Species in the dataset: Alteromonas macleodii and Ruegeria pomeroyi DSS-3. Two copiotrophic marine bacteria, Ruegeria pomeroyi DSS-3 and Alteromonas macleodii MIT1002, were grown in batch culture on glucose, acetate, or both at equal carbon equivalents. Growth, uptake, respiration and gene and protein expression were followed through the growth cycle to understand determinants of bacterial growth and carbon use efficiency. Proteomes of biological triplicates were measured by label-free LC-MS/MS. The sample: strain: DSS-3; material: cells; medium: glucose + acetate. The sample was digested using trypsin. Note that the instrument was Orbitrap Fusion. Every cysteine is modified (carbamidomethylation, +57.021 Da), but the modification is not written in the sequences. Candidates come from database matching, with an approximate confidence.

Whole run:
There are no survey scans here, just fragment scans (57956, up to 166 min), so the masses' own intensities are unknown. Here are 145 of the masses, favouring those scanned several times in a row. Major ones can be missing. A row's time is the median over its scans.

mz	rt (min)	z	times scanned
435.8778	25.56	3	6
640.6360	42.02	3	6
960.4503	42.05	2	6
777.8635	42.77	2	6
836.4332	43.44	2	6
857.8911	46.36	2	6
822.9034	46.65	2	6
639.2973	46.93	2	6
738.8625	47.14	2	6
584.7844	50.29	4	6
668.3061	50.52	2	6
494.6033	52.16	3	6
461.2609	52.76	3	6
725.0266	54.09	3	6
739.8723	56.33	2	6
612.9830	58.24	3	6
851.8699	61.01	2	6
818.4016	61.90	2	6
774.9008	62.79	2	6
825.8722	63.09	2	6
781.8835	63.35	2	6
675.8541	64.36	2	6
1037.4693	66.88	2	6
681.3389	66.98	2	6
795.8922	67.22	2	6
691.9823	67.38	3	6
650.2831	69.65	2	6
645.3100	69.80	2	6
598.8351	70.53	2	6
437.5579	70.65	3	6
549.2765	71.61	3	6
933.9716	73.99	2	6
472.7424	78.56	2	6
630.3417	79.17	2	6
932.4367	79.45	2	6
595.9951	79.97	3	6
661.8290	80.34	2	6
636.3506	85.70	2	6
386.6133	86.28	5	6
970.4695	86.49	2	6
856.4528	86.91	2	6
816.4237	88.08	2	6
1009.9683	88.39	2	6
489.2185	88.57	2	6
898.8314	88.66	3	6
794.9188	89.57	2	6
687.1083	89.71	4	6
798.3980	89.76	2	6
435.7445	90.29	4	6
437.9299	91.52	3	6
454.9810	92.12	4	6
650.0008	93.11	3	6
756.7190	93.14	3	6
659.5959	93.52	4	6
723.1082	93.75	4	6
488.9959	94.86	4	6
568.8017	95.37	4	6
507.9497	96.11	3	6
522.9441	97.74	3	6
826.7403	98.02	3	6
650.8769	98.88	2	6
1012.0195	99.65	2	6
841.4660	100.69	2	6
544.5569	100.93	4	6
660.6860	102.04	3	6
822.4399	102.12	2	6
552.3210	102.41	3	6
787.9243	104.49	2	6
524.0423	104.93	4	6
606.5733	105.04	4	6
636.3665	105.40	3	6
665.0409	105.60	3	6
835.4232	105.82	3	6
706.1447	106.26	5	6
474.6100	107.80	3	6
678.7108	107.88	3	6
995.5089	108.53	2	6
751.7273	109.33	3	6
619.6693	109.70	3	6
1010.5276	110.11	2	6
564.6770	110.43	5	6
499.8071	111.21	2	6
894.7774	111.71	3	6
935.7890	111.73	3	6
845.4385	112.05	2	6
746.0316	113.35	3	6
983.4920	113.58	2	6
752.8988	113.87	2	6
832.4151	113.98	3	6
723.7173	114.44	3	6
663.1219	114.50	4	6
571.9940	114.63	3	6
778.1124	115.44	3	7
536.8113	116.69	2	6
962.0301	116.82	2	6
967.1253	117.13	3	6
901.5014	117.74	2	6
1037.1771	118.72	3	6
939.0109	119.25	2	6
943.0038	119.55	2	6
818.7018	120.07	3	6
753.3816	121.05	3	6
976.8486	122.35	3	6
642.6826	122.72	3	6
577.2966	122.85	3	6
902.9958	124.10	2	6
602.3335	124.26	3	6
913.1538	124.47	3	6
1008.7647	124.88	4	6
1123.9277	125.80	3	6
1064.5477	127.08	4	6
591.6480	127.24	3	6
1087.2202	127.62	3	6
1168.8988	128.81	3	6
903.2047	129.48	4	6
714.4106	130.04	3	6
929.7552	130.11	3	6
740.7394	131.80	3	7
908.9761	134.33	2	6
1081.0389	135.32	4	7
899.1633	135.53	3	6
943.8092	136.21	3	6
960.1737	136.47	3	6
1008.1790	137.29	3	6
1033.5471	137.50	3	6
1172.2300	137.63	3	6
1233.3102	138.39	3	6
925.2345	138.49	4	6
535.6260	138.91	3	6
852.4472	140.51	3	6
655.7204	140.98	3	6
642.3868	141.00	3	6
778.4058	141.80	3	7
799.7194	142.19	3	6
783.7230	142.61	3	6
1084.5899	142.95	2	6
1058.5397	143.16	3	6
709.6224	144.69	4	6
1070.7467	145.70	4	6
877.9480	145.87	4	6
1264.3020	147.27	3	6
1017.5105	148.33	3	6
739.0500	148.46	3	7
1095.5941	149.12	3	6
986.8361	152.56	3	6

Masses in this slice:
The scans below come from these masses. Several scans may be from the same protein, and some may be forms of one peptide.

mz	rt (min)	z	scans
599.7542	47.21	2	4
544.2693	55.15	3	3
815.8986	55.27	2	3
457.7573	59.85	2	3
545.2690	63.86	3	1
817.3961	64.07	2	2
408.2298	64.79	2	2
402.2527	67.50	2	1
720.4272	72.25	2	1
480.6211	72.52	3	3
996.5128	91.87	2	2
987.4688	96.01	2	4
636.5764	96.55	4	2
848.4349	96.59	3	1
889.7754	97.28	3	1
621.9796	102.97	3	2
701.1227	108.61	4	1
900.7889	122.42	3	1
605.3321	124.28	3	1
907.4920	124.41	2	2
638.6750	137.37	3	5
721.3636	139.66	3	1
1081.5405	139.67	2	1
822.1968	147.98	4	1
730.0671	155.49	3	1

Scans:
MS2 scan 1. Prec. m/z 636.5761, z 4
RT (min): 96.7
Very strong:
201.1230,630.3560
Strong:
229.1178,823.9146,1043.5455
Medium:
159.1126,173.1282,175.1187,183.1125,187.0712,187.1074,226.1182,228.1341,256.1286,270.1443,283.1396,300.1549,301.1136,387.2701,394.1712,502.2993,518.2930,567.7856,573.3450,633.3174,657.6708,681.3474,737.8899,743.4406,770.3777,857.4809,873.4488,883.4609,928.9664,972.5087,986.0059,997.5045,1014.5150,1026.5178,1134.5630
ID: ISSVEGPQVGDLNLHNLHDLTER
Probability: 0.99
Explained peaks:
ion	m/z
int SV-CO	159.1126
a2+	173.1282
y1+	175.1187
b2-H2O+	183.1125
int EG	187.0712
int SV	187.1074
b2+	201.1230
int PQ	226.1182
int QV	228.1341
int VE	229.1178
b3-H2O+	270.1443
int GPQ	283.1396
y4+	518.2930
y9++	567.7856
y5+	633.3174
y17+++	657.6708
y11++	681.3474
y12++	737.8899
y6+	770.3777
y14++	823.9146
y15++	873.4488
y7+	883.4609
y16-NH3++	928.9664
y17++	986.0059
y8+	997.5045
y18++	1014.5150
y9+	1134.5630

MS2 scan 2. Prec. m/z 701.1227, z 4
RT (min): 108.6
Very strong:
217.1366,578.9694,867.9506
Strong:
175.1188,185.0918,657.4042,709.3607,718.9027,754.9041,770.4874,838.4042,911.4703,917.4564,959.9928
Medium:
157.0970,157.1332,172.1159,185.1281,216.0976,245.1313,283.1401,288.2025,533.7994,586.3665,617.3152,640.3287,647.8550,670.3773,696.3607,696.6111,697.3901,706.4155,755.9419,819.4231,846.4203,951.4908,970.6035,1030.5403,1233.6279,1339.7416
ID: MLNTILHGTPTDAPPLVIAHGLYGSGR
Probability: 0.90
Explained peaks:
ion	m/z
y1+	175.1188
a2+	217.1366
b2+	245.1313
y13++	670.3773
y7+	709.3607
y14++	718.9027
y8+	846.4203
y9+	917.4564
y10+	1030.5403
y13+	1339.7416

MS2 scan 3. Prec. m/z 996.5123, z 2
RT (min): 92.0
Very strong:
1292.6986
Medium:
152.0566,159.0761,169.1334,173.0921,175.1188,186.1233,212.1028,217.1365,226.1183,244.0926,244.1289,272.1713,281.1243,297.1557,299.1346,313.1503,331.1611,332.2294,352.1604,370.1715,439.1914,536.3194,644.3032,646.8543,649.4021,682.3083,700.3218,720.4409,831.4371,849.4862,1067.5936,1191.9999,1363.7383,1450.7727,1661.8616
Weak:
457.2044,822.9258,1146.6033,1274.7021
ID: TAASPNSAPQAFEALGFGKK
Probability: 0.99
Explained peaks:
ion	m/z
int AS	159.0761
b2+	173.0921
int GK	186.1233
int PN	212.1028
b3-H2O+	226.1183
b3+	244.1289
int SPN-H2O	281.1243
int APQ	297.1557
int SPN	299.1346
b4-H2O+	313.1503
b4+	331.1611
y3+	332.2294
int ASPN	370.1715
y5+	536.3194
int PQAFEA	644.3032
y12++	646.8543
y6+	649.4021
b8+	700.3218
y7+	720.4409
y16-NH3++	822.9258
y16++	831.4371
y8+	849.4862
y10+	1067.5936
y12+	1292.6986
y13+	1363.7383
y14+	1450.7727
y16+	1661.8616

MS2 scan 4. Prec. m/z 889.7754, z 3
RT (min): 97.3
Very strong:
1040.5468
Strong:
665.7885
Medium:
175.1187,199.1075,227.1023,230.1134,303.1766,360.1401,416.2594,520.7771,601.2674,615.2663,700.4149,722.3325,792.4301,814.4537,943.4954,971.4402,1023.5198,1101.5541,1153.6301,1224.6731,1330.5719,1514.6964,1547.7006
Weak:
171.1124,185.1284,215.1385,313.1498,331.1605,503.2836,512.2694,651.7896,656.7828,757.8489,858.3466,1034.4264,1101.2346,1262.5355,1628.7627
ID: TPCYGAHALTEEIALPENGQVIGAR
Probability: 0.99
Explained peaks:
ion	m/z
a2+	171.1124
y1+	175.1187
int AL	185.1284
b2+	199.1075
int LT	215.1385
int PE	227.1023
y3+	303.1766
int TEE	360.1401
y4+	416.2594
y10-NH3++	512.2694
y10++	520.7771
b11++	601.2674
b12-H2O++	656.7828
b12++	665.7885
y7+	700.4149
b13++	722.3325
b14++	757.8489
y8+	814.4537
y9+	943.4954
b9+	971.4402
y10-NH3+	1023.5198
y10+	1040.5468
y11+	1153.6301
y12+	1224.6731
b12+	1330.5719
b14+	1514.6964

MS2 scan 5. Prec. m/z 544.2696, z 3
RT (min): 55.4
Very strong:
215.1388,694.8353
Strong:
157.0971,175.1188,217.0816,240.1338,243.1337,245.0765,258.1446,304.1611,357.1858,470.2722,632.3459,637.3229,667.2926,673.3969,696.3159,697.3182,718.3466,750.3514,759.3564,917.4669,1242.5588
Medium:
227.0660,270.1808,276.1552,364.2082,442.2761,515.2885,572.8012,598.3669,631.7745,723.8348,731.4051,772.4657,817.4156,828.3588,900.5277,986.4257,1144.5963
ID: IEDEDEQVRQLEK
Probability: 0.99
Explained peaks:
ion	m/z
a2+	215.1388
int ED-CO	217.0816
int ED-H2O	227.0660
b2+	243.1337
int ED	245.0765
y2-H2O+	258.1446
y2+	276.1552
y8++	515.2885
y9++	572.8012
y10++	637.3229
y5+	673.3969
y11++	694.8353
y12-H2O++	750.3514
y12++	759.3564
y6+	772.4657
y7+	900.5277
y9+	1144.5963
b10+	1242.5588

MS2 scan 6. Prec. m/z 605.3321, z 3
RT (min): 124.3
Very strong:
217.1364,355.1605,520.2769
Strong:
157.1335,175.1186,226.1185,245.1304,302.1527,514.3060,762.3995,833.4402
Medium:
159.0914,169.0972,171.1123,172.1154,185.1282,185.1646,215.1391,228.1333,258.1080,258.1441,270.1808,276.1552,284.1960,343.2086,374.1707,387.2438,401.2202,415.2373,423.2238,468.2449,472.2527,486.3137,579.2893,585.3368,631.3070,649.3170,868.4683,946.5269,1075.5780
ID: MIGLVPQEIALEPFEK
Probability: 0.99
Explained peaks:
ion	m/z
int IA-CO	157.1335
int IG	171.1123
int IA	185.1282
a2+	217.1364
int PQ	226.1185
b2+	245.1304
int QE	258.1080
y2-H2O+	258.1441
int GLV	270.1808
y2+	276.1552
int IGL	284.1960
b3+	302.1527
int PQE	355.1605
int EPF	374.1707
a4+	387.2438
b4+	415.2373
y3+	423.2238
int PQEI	468.2449
a5+	486.3137
b5+	514.3060
y4+	520.2769
y5-H2O+	631.3070
y5+	649.3170
y6+	762.3995
y7+	833.4402
b8+	868.4683
y8+	946.5269
y9+	1075.5780

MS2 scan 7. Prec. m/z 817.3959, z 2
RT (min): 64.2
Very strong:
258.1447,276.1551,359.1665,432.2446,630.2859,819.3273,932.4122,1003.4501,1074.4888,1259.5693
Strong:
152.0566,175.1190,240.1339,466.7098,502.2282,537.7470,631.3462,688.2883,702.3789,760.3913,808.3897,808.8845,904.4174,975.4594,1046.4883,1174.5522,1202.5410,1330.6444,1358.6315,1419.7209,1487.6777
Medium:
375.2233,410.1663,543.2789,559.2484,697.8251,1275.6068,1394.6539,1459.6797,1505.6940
ID: RSDAEEMLAAQGVEK
Probability: 0.99
Explained peaks:
ion	m/z
y2-H2O+	258.1447
y2+	276.1551
b3+	359.1665
y3+	375.2233
b7++	410.1663
y4+	432.2446
b8++	466.7098
b9++	502.2282
b10++	537.7470
y5-NH3+	543.2789
b5+	559.2484
b12++	630.2859
y6+	631.3462
b6+	688.2883
y7+	702.3789
precursor-H2O++	808.3897
precursor-NH3++	808.8845
b7+	819.3273
a8+	904.4174
b8+	932.4122
a9+	975.4594
b9+	1003.4501
a10+	1046.4883
b10+	1074.4888
a11+	1174.5522
b11+	1202.5410
b12+	1259.5693
a13+	1330.6444
b13+	1358.6315
y14-H2O+	1459.6797
b14+	1487.6777

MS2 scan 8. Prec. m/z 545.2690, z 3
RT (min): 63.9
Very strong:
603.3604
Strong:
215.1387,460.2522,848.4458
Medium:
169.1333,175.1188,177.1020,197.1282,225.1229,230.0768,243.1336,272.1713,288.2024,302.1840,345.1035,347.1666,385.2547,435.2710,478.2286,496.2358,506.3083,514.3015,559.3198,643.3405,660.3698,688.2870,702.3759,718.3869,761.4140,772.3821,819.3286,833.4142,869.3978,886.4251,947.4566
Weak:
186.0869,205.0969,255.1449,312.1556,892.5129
Same neutral mass as scan 7, at another charge and at about the same time. Recurring here: that scan's b6+, b7+ and y7+.
ID: RSDAEEMLAAQGVEK
Probability: 0.60
Explained peaks:
ion	m/z
b6+	688.2870
y7+	702.3759
b7+	819.3286

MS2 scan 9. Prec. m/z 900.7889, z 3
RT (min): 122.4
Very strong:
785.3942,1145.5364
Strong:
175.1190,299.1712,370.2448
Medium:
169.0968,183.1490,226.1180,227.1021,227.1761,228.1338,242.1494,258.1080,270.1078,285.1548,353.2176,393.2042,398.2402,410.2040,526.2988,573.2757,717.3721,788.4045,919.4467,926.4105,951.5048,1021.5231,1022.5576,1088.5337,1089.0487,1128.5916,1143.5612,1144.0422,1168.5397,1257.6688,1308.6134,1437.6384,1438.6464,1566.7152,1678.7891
ID: AGLGVQPLSQALQEYPEMAELYHR
Probability: 0.99
Explained peaks:
ion	m/z
y1+	175.1190
int QP	226.1180
int PE	227.1021
int VQ	228.1338
b3+	242.1494
int QE	258.1080
int GVQ	285.1548
b4+	299.1712
a5+	370.2448
b5+	398.2402
b6+	526.2988
y9++	573.2757
y5+	717.3721
y6+	788.4045
y7+	919.4467
b11+	1022.5576
y9+	1145.5364
y10+	1308.6134
y11+	1437.6384
y11+ isotope	1438.6464
y13+	1678.7891

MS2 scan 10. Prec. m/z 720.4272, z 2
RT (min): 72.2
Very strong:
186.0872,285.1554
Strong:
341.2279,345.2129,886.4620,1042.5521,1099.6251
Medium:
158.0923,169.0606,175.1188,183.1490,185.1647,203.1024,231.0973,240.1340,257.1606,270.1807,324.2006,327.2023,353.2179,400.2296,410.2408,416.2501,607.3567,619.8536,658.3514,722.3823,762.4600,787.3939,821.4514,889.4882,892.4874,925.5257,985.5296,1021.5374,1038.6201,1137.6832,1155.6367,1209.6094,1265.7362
ID: LARPLPNYLVQR
Probability: 0.99
Explained peaks:
ion	m/z
y1-NH3+	158.0923
y1+	175.1188
b3-NH3+	324.2006
b3+	341.2279
y10-NH3++	619.8536
b7+	762.4600
y7+	889.4882
b8+	925.5257
y9+	1099.6251
b10+	1137.6832
b11+	1265.7362
Likely co-fragmented peptide: ANVIGVVENQAPTK (2+, m/z 720.40): b2+ 186.0872, b3+ 285.1554, y3+ 345.2129, y4+ 416.2501, y6+ 658.3514, y7+ 787.3939, y8+ 886.4620, y9+ 985.5296, y10+ 1042.5521, y11+ 1155.6367

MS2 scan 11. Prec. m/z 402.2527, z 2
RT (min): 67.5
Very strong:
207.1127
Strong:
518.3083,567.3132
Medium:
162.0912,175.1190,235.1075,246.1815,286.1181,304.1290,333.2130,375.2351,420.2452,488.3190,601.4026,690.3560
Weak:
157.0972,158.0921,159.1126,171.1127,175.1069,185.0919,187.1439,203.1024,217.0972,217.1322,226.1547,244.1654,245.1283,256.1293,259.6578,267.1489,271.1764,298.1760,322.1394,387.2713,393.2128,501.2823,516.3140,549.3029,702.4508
ID: TTILSIR
Probability: 0.99
Explained peaks:
ion	m/z
y1-NH3+	158.0921
a2+	175.1069
y1+	175.1190
b2-H2O+	185.0919
b2+	203.1024
y2-NH3+	271.1764
b3-H2O+	298.1760
y3+	375.2351
y4+	488.3190
y5+	601.4026
y6+	702.4508

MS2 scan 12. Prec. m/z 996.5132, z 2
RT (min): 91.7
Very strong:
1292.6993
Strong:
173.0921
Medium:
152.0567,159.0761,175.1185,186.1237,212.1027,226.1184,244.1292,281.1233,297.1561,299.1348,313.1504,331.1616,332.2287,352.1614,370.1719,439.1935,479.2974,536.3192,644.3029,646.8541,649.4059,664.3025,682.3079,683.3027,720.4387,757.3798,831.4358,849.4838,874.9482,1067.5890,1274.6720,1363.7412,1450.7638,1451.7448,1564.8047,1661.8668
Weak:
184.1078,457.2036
Same precursor as scan 3 and at about the same time. The peaks in common include that scan's y8+, y10+, y12+, y12++, y13+, y14+, y16+ and y16++.
ID: TAASPNSAPQAFEALGFGKK
Probability: 0.99
Explained peaks:
ion	m/z
int AS	159.0761
b2+	173.0921
int PN-CO	184.1078
int GK	186.1237
int PN	212.1027
b3-H2O+	226.1184
b3+	244.1292
int SPN-H2O	281.1233
int APQ	297.1561
int SPN	299.1348
b4-H2O+	313.1504
b4+	331.1616
y3+	332.2287
int ASPN	370.1719
y4+	479.2974
y5+	536.3192
int PQAFEA	644.3029
y12++	646.8541
y6+	649.4059
b8-NH3+	683.3027
y7+	720.4387
y16++	831.4358
y8+	849.4838
y17++	874.9482
y10+	1067.5890
y12+	1292.6993
y13+	1363.7412
y14+	1450.7638
y15+	1564.8047
y16+	1661.8668

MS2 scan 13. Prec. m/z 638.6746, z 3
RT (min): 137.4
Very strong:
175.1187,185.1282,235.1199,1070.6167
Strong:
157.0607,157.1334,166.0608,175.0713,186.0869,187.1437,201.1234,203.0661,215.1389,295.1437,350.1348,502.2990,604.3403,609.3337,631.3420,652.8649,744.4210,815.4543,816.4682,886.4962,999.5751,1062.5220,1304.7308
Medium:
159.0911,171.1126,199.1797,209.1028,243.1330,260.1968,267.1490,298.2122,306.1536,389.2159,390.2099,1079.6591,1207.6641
ID: SDFFIPHALAALELVDR
Probability: 0.99
Explained peaks:
ion	m/z
int AL-CO	157.1334
a2+	175.0713
y1+	175.1187
int AL	185.1282
b2+	203.0661
int HA	209.1028
int LE-CO	215.1389
int PH	235.1199
int LE	243.1330
int FF-CO	267.1490
int FF	295.1437
int PHA	306.1536
b3+	350.1348
y3+	389.2159
y4+	502.2990
y11++	604.3403
y5+	631.3420
y12++	652.8649
y6+	744.4210
y7+	815.4543
y8+	886.4962
y9+	999.5751
y10+	1070.6167
y11+	1207.6641
y12+	1304.7308

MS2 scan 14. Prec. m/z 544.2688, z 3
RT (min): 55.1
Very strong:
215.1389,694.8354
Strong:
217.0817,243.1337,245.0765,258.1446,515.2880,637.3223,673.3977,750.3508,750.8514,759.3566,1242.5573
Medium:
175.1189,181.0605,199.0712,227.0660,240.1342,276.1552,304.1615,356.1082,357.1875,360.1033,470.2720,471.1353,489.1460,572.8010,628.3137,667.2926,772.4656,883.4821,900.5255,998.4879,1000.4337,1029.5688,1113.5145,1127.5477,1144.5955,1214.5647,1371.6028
The same precursor as scan 5 and at about the same time. Shared peaks include scan 5's y6+, y7+, y8++, y9+, y9++, y10++, y11++ and y12++.
ID: IEDEDEQVRQLEK
Probability: 0.99
Explained peaks:
ion	m/z
a2+	215.1389
int ED-CO	217.0817
int ED-H2O	227.0660
b2+	243.1337
int ED	245.0765
y2-H2O+	258.1446
y2+	276.1552
int DED	360.1033
int EDED	489.1460
y8++	515.2880
y9++	572.8010
y10-H2O++	628.3137
y10++	637.3223
y5+	673.3977
y11++	694.8354
y12-H2O++	750.3508
y12-H2O++ isotope	750.8514
y12++	759.3566
y6+	772.4656
y7+	900.5255
y8+	1029.5688
y9+	1144.5955
a10+	1214.5647
b10+	1242.5573

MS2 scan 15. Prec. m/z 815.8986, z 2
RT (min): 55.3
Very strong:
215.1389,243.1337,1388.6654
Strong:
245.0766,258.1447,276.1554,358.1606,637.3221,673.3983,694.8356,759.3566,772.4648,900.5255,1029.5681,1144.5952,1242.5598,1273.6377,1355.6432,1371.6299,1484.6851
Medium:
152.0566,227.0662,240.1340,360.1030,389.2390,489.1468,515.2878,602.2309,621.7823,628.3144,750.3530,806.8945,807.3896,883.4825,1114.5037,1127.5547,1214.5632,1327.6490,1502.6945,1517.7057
The same neutral mass as scan 14, in a different charge state and at about the same time. Shared peaks include scan 14's y6+, y7+, y8+, y8++, y9+, y10++, y11++ and y12++.
ID: IEDEDEQVRQLEK
Probability: 0.99
Explained peaks:
ion	m/z
a2+	215.1389
int ED-H2O	227.0662
b2+	243.1337
int ED	245.0766
y2-H2O+	258.1447
y2+	276.1554
b3+	358.1606
int DED	360.1030
y3+	389.2390
int EDED	489.1468
y8++	515.2878
b5+	602.2309
b10++	621.7823
y10-H2O++	628.3144
y10++	637.3221
y5+	673.3983
y11++	694.8356
y12-H2O++	750.3530
y12++	759.3566
y6+	772.4648
precursor-H2O++	806.8945
precursor-NH3++	807.3896
y7+	900.5255
y8+	1029.5681
b9+	1114.5037
y9+	1144.5952
a10+	1214.5632
b10+	1242.5598
y10+	1273.6377
a11+	1327.6490
b11+	1355.6432
y11-NH3+	1371.6299
y11+	1388.6654
b12+	1484.6851
y12+	1517.7057

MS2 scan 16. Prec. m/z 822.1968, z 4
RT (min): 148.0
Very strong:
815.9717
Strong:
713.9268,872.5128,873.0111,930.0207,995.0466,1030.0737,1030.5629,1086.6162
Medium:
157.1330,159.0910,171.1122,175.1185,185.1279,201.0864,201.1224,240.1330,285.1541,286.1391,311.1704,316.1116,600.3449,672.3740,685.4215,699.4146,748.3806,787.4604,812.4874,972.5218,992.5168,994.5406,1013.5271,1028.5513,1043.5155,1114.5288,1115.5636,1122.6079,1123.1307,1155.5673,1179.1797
ID: NGIASTDAQALAIAEDIGFPLVIRPSYVLGGR as its M+1 isotope
Probability: 0.90
Explained peaks:
ion	m/z
int IA-CO	157.1330
int GI	171.1122
y1+	175.1185
int IA	185.1279
int AE	201.0864
b3+	285.1541
int DIG	286.1391
int AED	316.1116
y11-NH3++	600.3449
y13++	713.9268
y14++	787.4604
y15++	815.9717
y16++	872.5128
y16++ isotope	873.0111
y17++	930.0207
y18++	994.5406
y18++ isotope	995.0466
y19++	1030.0737
y20++	1086.6162

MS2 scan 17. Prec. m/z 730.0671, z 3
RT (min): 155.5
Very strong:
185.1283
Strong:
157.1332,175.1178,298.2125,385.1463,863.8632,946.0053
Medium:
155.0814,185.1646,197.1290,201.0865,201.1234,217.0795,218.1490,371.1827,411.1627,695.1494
ID: unidentified

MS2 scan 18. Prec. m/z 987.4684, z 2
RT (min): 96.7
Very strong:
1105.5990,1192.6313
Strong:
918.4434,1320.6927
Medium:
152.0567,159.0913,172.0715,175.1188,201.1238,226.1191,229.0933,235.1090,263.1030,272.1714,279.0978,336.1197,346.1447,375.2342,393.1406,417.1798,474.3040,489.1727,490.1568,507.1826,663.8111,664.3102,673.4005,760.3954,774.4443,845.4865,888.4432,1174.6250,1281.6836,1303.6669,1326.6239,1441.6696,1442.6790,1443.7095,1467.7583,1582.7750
ID: NGGYDFQSPYATAQVSLR
Probability: 0.99
Explained peaks:
ion	m/z
b2+	172.0715
y1+	175.1188
int SL	201.1238
b3+	229.0933
int YA	235.1090
int DF	263.1030
int YD	279.0978
int GYD	336.1197
y3+	375.2342
int GGYD	393.1406
y4+	474.3040
b5-H2O+	489.1727
b5-NH3+	490.1568
b5+	507.1826
y6+	673.4005
y7+	774.4443
y8+	845.4865
y10+	1105.5990
y11-H2O+	1174.6250
y11+	1192.6313
y12-NH3+	1303.6669
y12+	1320.6927
y13+	1467.7583
y14+	1582.7750

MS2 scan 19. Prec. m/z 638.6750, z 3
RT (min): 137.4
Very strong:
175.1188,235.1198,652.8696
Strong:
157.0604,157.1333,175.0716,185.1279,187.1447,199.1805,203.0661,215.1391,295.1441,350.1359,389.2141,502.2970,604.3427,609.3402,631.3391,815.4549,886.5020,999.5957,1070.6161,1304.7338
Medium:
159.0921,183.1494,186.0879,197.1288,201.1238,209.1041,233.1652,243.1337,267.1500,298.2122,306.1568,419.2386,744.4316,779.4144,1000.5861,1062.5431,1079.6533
The same precursor as scan 13 and at about the same time. Shared peaks include scan 13's y6+, y7+, y8+, y9+, y10+, y11++, y12+ and y12++.
ID: SDFFIPHALAALELVDR
Probability: 0.99
Explained peaks:
ion	m/z
int AL-CO	157.1333
a2+	175.0716
y1+	175.1188
int AL	185.1279
b2+	203.0661
int HA	209.1041
int LE-CO	215.1391
int PH	235.1198
int LE	243.1337
int FF-CO	267.1500
int FF	295.1441
int PHA	306.1568
b3+	350.1359
y3+	389.2141
int IPHA	419.2386
y4+	502.2970
y11++	604.3427
y5+	631.3391
y12++	652.8696
y6+	744.4316
y7+	815.4549
y8+	886.5020
y9+	999.5957
y10+	1070.6161
y12+	1304.7338

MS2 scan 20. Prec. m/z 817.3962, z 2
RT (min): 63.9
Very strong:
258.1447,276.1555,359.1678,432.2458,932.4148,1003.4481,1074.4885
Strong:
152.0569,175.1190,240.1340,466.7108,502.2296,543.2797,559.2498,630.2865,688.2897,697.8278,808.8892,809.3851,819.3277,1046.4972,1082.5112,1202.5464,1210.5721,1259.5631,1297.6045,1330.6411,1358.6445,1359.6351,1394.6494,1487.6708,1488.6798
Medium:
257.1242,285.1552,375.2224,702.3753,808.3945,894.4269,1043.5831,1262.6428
The same precursor as scan 7 and at about the same time. Recurring here: that scan's b12+, b12++, b13+, b14+, y2+, y3+, y4+ and y7+.
ID: RSDAEEMLAAQGVEK
Probability: 0.99
Explained peaks:
ion	m/z
int AQG	257.1242
y2-H2O+	258.1447
y2+	276.1555
int QGV	285.1552
b3+	359.1678
y3+	375.2224
y4+	432.2458
b8++	466.7108
b9++	502.2296
y5-NH3+	543.2797
b5+	559.2498
b12++	630.2865
b6+	688.2897
y7+	702.3753
precursor-H2O++	808.3945
precursor-NH3++	808.8892
precursor-NH3++ isotope	809.3851
b7+	819.3277
b8+	932.4148
b9+	1003.4481
a10+	1046.4972
b10+	1074.4885
b11+	1202.5464
b12+	1259.5631
a13+	1330.6411
b13+	1358.6445
b14+	1487.6708
b14+ isotope	1488.6798

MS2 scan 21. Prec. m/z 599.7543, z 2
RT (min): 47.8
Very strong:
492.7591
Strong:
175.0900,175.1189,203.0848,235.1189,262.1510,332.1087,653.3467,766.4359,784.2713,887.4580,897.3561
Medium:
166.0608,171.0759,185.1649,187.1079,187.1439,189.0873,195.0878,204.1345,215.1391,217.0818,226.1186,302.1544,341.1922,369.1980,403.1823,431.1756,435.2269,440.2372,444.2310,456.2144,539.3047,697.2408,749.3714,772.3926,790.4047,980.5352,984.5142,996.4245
ID: AMVISCCDSR
Probability: 0.99
Explained peaks:
ion	m/z
a2+	175.0900
y1+	175.1189
b2+	203.0848
y2+	262.1510
b3+	302.1544
y5+	697.2408
y6+	784.2713
y7+	897.3561
y8+	996.4245
Likely co-fragmented peptide: TDDVINVAGHR (2+, m/z 598.80): b2+ 217.0818, b3+ 332.1087, y3+ 369.1980, b4+ 431.1756, y4+ 440.2372, y5+ 539.3047, y6+ 653.3467, y7+ 766.4359

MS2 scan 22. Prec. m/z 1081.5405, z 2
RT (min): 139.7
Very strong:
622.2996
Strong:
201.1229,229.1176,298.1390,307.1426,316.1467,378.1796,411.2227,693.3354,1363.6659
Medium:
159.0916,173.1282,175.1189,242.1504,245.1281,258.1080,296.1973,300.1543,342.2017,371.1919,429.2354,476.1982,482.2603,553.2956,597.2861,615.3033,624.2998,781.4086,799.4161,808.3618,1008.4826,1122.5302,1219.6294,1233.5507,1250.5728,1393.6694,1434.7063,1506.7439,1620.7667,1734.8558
ID: DLSILDAALQNSLDAPFACK
Probability: 0.99
Explained peaks:
ion	m/z
a2+	201.1229
b2+	229.1176
int LQ	242.1504
int PF	245.1281
int DAA	258.1080
b3-H2O+	298.1390
int LDA	300.1543
y2+	307.1426
b3+	316.1467
int ILD	342.2017
int LDAA	371.1919
y3+	378.1796
b4-H2O+	411.2227
b4+	429.2354
int PFAC	476.1982
y5+	622.2996
y6+	693.3354
b8-H2O+	781.4086
b8+	799.4161
y7+	808.3618
y9+	1008.4826
y10+	1122.5302
y11-NH3+	1233.5507
y11+	1250.5728
y12+	1363.6659
y13+	1434.7063
y15+	1620.7667

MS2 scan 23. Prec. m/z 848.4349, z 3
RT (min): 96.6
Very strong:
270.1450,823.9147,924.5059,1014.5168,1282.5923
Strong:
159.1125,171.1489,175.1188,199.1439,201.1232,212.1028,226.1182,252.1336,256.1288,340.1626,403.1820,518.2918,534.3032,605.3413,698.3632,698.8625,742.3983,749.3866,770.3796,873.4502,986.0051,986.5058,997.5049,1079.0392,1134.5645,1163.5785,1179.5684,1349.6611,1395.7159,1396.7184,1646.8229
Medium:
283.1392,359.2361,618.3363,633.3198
Same neutral mass as scan 1, in a different charge state and at about the same time. The peaks in common include that scan's y5+, y6+, y8+, y9+, y14++, y15++, y17++ and y18++.
ID: ISSVEGPQVGDLNLHNLHDLTER
Probability: 0.99
Explained peaks:
ion	m/z
y1+	175.1188
b2+	201.1232
int PQ	226.1182
b3-H2O+	270.1450
int GPQ	283.1392
int SSVE	403.1820
y4+	518.2918
y5+	633.3198
y6+	770.3796
y14++	823.9147
y15++	873.4502
y17++	986.0051
y17++ isotope	986.5058
y8+	997.5049
y18++	1014.5168
y19++	1079.0392
y9+	1134.5645
y21-NH3++	1163.5785
y14+	1646.8229

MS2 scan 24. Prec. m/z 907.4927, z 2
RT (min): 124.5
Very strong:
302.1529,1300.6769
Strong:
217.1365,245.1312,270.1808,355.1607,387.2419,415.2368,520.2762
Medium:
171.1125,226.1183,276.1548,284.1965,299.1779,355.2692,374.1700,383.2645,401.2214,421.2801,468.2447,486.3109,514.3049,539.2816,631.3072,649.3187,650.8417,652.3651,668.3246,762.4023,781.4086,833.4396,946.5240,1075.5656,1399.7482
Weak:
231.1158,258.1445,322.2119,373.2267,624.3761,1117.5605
Same neutral mass as scan 6, at another charge and at about the same time. The peaks in common include that scan's b5+, y2+, y4+, y5+, y6+, y7+, y8+ and y9+.
ID: MIGLVPQEIALEPFEK
Probability: 0.99
Explained peaks:
ion	m/z
int IG	171.1125
a2+	217.1365
int PQ	226.1183
b2+	245.1312
y2-H2O+	258.1445
int GLV	270.1808
y2+	276.1548
int IGL	284.1965
b3+	302.1529
int PQE	355.1607
int EPF	374.1700
int IGLV	383.2645
a4+	387.2419
b4+	415.2368
int PQEI	468.2447
a5+	486.3109
b5+	514.3049
y4+	520.2762
int PQEIA	539.2816
y5-H2O+	631.3072
y5+	649.3187
y11++	650.8417
int PQEIAL	652.3651
y6+	762.4023
y7+	833.4396
y8+	946.5240
y9+	1075.5656
y11+	1300.6769
y12+	1399.7482

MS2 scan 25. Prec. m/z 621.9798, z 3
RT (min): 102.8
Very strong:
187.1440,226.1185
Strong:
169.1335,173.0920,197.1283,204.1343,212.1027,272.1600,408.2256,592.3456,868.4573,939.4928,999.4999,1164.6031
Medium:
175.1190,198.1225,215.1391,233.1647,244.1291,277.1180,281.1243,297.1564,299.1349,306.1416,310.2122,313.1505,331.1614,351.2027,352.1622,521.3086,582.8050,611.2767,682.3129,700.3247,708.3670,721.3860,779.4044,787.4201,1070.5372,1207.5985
Against scan 3, the neutral mass is about 128.09 Da lighter. The peaks in common include scan 3's b2+, b3+, b4+ and b8+. Moved by the same mass: that scan's y3+ to 204.1343 (y2+ here), y5+ to 408.2256 (y4+ here), y6+ to 521.3086 (y5+ here), y7+ to 592.3456 (y6+ here), y8+ to 721.3860 (y7+ here).
ID: TAASPNSAPQAFEALGFGK
Probability: 0.99
Explained peaks:
ion	m/z
b2+	173.0920
y2+	204.1343
int PN	212.1027
b3-H2O+	226.1185
b3+	244.1291
int FE	277.1180
int SPN-H2O	281.1243
int APQ	297.1564
int SPN	299.1349
b4-H2O+	313.1505
b4+	331.1614
y3+	351.2027
y4+	408.2256
y5+	521.3086
y11++	582.8050
y6+	592.3456
b7-H2O+	611.2767
b8-H2O+	682.3129
b8+	700.3247
y7+	721.3860
y8+	868.4573
y9+	939.4928
y11+	1164.6031
Likely co-fragmented peptide: TIGAPVLATASVAQHAPDLFASHGR (4+, m/z 622.58): y1+ 175.1190, b2+ 215.1391, b3+ 272.1600, y7+ 787.4201, y9+ 999.4999, y10+ 1070.5372, y11+ 1207.5985

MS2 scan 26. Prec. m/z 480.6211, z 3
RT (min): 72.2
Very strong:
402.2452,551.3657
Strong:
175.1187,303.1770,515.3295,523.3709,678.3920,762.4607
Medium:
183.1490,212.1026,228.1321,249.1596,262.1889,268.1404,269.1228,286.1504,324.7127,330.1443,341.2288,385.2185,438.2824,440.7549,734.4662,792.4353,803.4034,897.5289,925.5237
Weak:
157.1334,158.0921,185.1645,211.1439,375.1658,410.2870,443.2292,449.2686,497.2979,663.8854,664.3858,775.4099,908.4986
Same neutral mass as scan 10, at another charge and at about the same time. Recurring here: scan 10's b3+, b7+, b8+ and y1+.
ID: LARPLPNYLVQR
Probability: 0.99
Explained peaks:
ion	m/z
a2+	157.1334
y1-NH3+	158.0921
y1+	175.1187
int PL-CO	183.1490
int PL	211.1439
int PN	212.1026
int VQ	228.1321
y2-NH3+	286.1504
y2+	303.1770
b6++	324.7127
b3+	341.2288
int PNY	375.1658
y3-NH3+	385.2185
y3+	402.2452
a4+	410.2870
b4+	438.2824
y4+	515.3295
a5+	523.3709
b5+	551.3657
y11++	663.8854
y11++ isotope	664.3858
y5+	678.3920
a7+	734.4662
b7+	762.4607
y6-NH3+	775.4099
y6+	792.4353
a8+	897.5289
b8-NH3+	908.4986
b8+	925.5237

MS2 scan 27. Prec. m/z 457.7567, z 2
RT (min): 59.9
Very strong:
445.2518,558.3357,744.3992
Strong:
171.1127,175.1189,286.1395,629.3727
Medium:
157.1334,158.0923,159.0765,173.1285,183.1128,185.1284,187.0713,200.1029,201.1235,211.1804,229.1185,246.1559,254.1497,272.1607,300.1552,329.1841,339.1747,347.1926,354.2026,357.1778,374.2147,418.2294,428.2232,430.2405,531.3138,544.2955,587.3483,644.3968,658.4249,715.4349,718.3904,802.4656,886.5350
ID: GLDALAQAR
Probability: 0.99
Explained peaks:
ion	m/z
int AL-CO	157.1334
y1-NH3+	158.0923
int DA-CO	159.0765
b2+	171.1127
y1+	175.1189
int AL	185.1284
int DA	187.0713
int AQ	200.1029
int LD	229.1185
y2+	246.1559
b3+	286.1395
int LDA	300.1552
a4+	329.1841
b4+	357.1778
y3+	374.2147
y4-NH3+	428.2232
y4+	445.2518
y5+	558.3357
y6+	629.3727
y7+	744.3992
Likely co-fragmented peptide: LSAILAAEK (2+, m/z 458.28): b2+ 201.1235, b3+ 272.1607, y3+ 347.1926, y4+ 418.2294, y5+ 531.3138, y6+ 644.3968, y7+ 715.4349, y8+ 802.4656

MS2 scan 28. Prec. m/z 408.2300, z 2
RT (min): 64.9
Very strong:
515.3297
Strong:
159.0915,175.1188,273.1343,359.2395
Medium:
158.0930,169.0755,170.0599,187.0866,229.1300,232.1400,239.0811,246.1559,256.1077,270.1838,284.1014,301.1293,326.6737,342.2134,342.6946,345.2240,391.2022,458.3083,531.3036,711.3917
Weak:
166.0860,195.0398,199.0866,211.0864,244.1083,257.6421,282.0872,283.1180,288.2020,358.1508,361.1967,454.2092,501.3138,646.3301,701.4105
ID: NWGVIAR
Probability: 0.99
Explained peaks:
ion	m/z
y1-NH3+	158.0930
W immonium	159.0915
y1+	175.1188
y2-NH3+	229.1300
int WG	244.1083
y2+	246.1559
a2+	273.1343
b2-H2O+	283.1180
b2-NH3+	284.1014
b2+	301.1293
y3-NH3+	342.2134
y6-NH3++	342.6946
b3+	358.1508
y3+	359.2395
y4+	458.3083
y5+	515.3297
y6+	701.4105

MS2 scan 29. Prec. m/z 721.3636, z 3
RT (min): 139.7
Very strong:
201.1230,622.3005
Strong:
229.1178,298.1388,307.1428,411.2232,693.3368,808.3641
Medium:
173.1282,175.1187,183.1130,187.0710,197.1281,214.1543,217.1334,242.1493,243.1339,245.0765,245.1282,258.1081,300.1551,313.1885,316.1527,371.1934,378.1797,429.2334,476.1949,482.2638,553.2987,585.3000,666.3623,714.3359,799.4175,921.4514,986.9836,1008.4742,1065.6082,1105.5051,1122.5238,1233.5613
Same neutral mass as scan 22, in a different charge state and at about the same time. Recurring here: that scan's b8+, y2+, y3+, y5+, y6+, y7+, y9+ and y10+.
ID: DLSILDAALQNSLDAPFACK
Probability: 0.99
Explained peaks:
ion	m/z
int DA	187.0710
a2+	201.1230
int LQ-CO	214.1543
int PF-CO	217.1334
b2+	229.1178
int LQ	242.1493
int PF	245.1282
int DAA	258.1081
b3-H2O+	298.1388
int LDA	300.1551
y2+	307.1428
int ALQ	313.1885
b3+	316.1527
int LDAA	371.1934
y3+	378.1797
b4-H2O+	411.2232
b4+	429.2334
int PFAC	476.1949
y5+	622.3005
y6+	693.3368
b8+	799.4175
y7+	808.3641
y8+	921.4514
y9+	1008.4742
y10-NH3+	1105.5051
y10+	1122.5238
y11-NH3+	1233.5613

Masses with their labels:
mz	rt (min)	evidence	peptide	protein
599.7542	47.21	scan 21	AMVISCCDSR	Carbonic anhydrase (Q5LM49)
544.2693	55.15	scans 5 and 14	IEDEDEQVRQLEK	Carbonic anhydrase (Q5LM49)
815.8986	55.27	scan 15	IEDEDEQVRQLEK	Carbonic anhydrase (Q5LM49)
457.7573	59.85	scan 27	GLDALAQAR	Transglycosylase SLT domain-containing protein (Q5LR36)
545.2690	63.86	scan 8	RSDAEEMLAAQGVEK (uncertain)	Hydrolase, alpha/beta fold family (Q5LPA5), if the peptide is right
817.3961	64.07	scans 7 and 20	RSDAEEMLAAQGVEK	Hydrolase, alpha/beta fold family (Q5LPA5)
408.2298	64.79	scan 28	NWGVIAR	Hydrolase, alpha/beta fold family (Q5LPA5)
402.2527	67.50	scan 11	TTILSIR	ABC transporter, ATP-binding protein (Q5LMC2)
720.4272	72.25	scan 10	LARPLPNYLVQR	Carbonic anhydrase (Q5LM49)
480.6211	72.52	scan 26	LARPLPNYLVQR	Carbonic anhydrase (Q5LM49)
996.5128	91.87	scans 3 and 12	TAASPNSAPQAFEALGFGKK	Lipoprotein (V5UYD5)
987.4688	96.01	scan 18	NGGYDFQSPYATAQVSLR	Lipoprotein (V5UYD5)
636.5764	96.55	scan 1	ISSVEGPQVGDLNLHNLHDLTER	DUF1989 domain-containing protein (Q5LXE3)
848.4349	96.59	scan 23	ISSVEGPQVGDLNLHNLHDLTER	DUF1989 domain-containing protein (Q5LXE3)
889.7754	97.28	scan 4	TPCYGAHALTEEIALPENGQVIGAR	DUF2254 domain-containing protein (Q5LSY5)
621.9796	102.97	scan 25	TAASPNSAPQAFEALGFGK	Lipoprotein (V5UYD5)
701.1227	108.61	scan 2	MLNTILHGTPTDAPPLVIAHGLYGSGR	Hydrolase, alpha/beta fold family (Q5LPA5)
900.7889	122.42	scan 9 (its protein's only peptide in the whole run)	AGLGVQPLSQALQEYPEMAELYHR	Twin-arginine translocation pathway signal sequence domain protein (Q5LTM8) (rests on one peptide)
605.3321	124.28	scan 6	MIGLVPQEIALEPFEK	ABC transporter, ATP-binding protein (Q5LMC2)
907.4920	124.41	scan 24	MIGLVPQEIALEPFEK	ABC transporter, ATP-binding protein (Q5LMC2)
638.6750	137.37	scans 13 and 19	SDFFIPHALAALELVDR	Transglycosylase SLT domain-containing protein (Q5LR36)
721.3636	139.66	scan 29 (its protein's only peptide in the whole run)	DLSILDAALQNSLDAPFACK	paaK (rests on one peptide)
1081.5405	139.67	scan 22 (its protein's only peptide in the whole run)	DLSILDAALQNSLDAPFACK	paaK (rests on one peptide)
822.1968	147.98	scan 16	NGIASTDAQALAIAEDIGFPLVIRPSYVLGGR as its M+1 isotope	carB
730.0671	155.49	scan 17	no label	-

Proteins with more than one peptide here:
- Scans 2, 7, 20 and 28: 3 peptides of Hydrolase, alpha/beta fold family (SPO2943, Q5LPA5). These scans cover residues 1-34 and 137-151 of its 252 residues. Scan 8 may belong here too.
- Scans 3, 12, 18 and 25: 3 peptides of Lipoprotein (SPO0346a, V5UYD5). These scans cover residues 53-72 and 76-93 of its 169 residues.
- Scans 5, 10, 14, 15, 21 and 26: 3 peptides of Carbonic anhydrase (SPO3715, Q5LM49). These scans cover residues 3-14, 42-51 and 152-164 of its 216 residues.
- Scans 6, 11 and 24: 2 peptides of ABC transporter, ATP-binding protein (SPO3642, Q5LMC2). These scans cover residues 2-8 and 79-94 of its 309 residues.
- Scans 13, 19 and 27: 2 peptides of Transglycosylase SLT domain-containing protein (SPO2296, Q5LR36). These scans cover residues 66-74 and 167-183 of its 280 residues.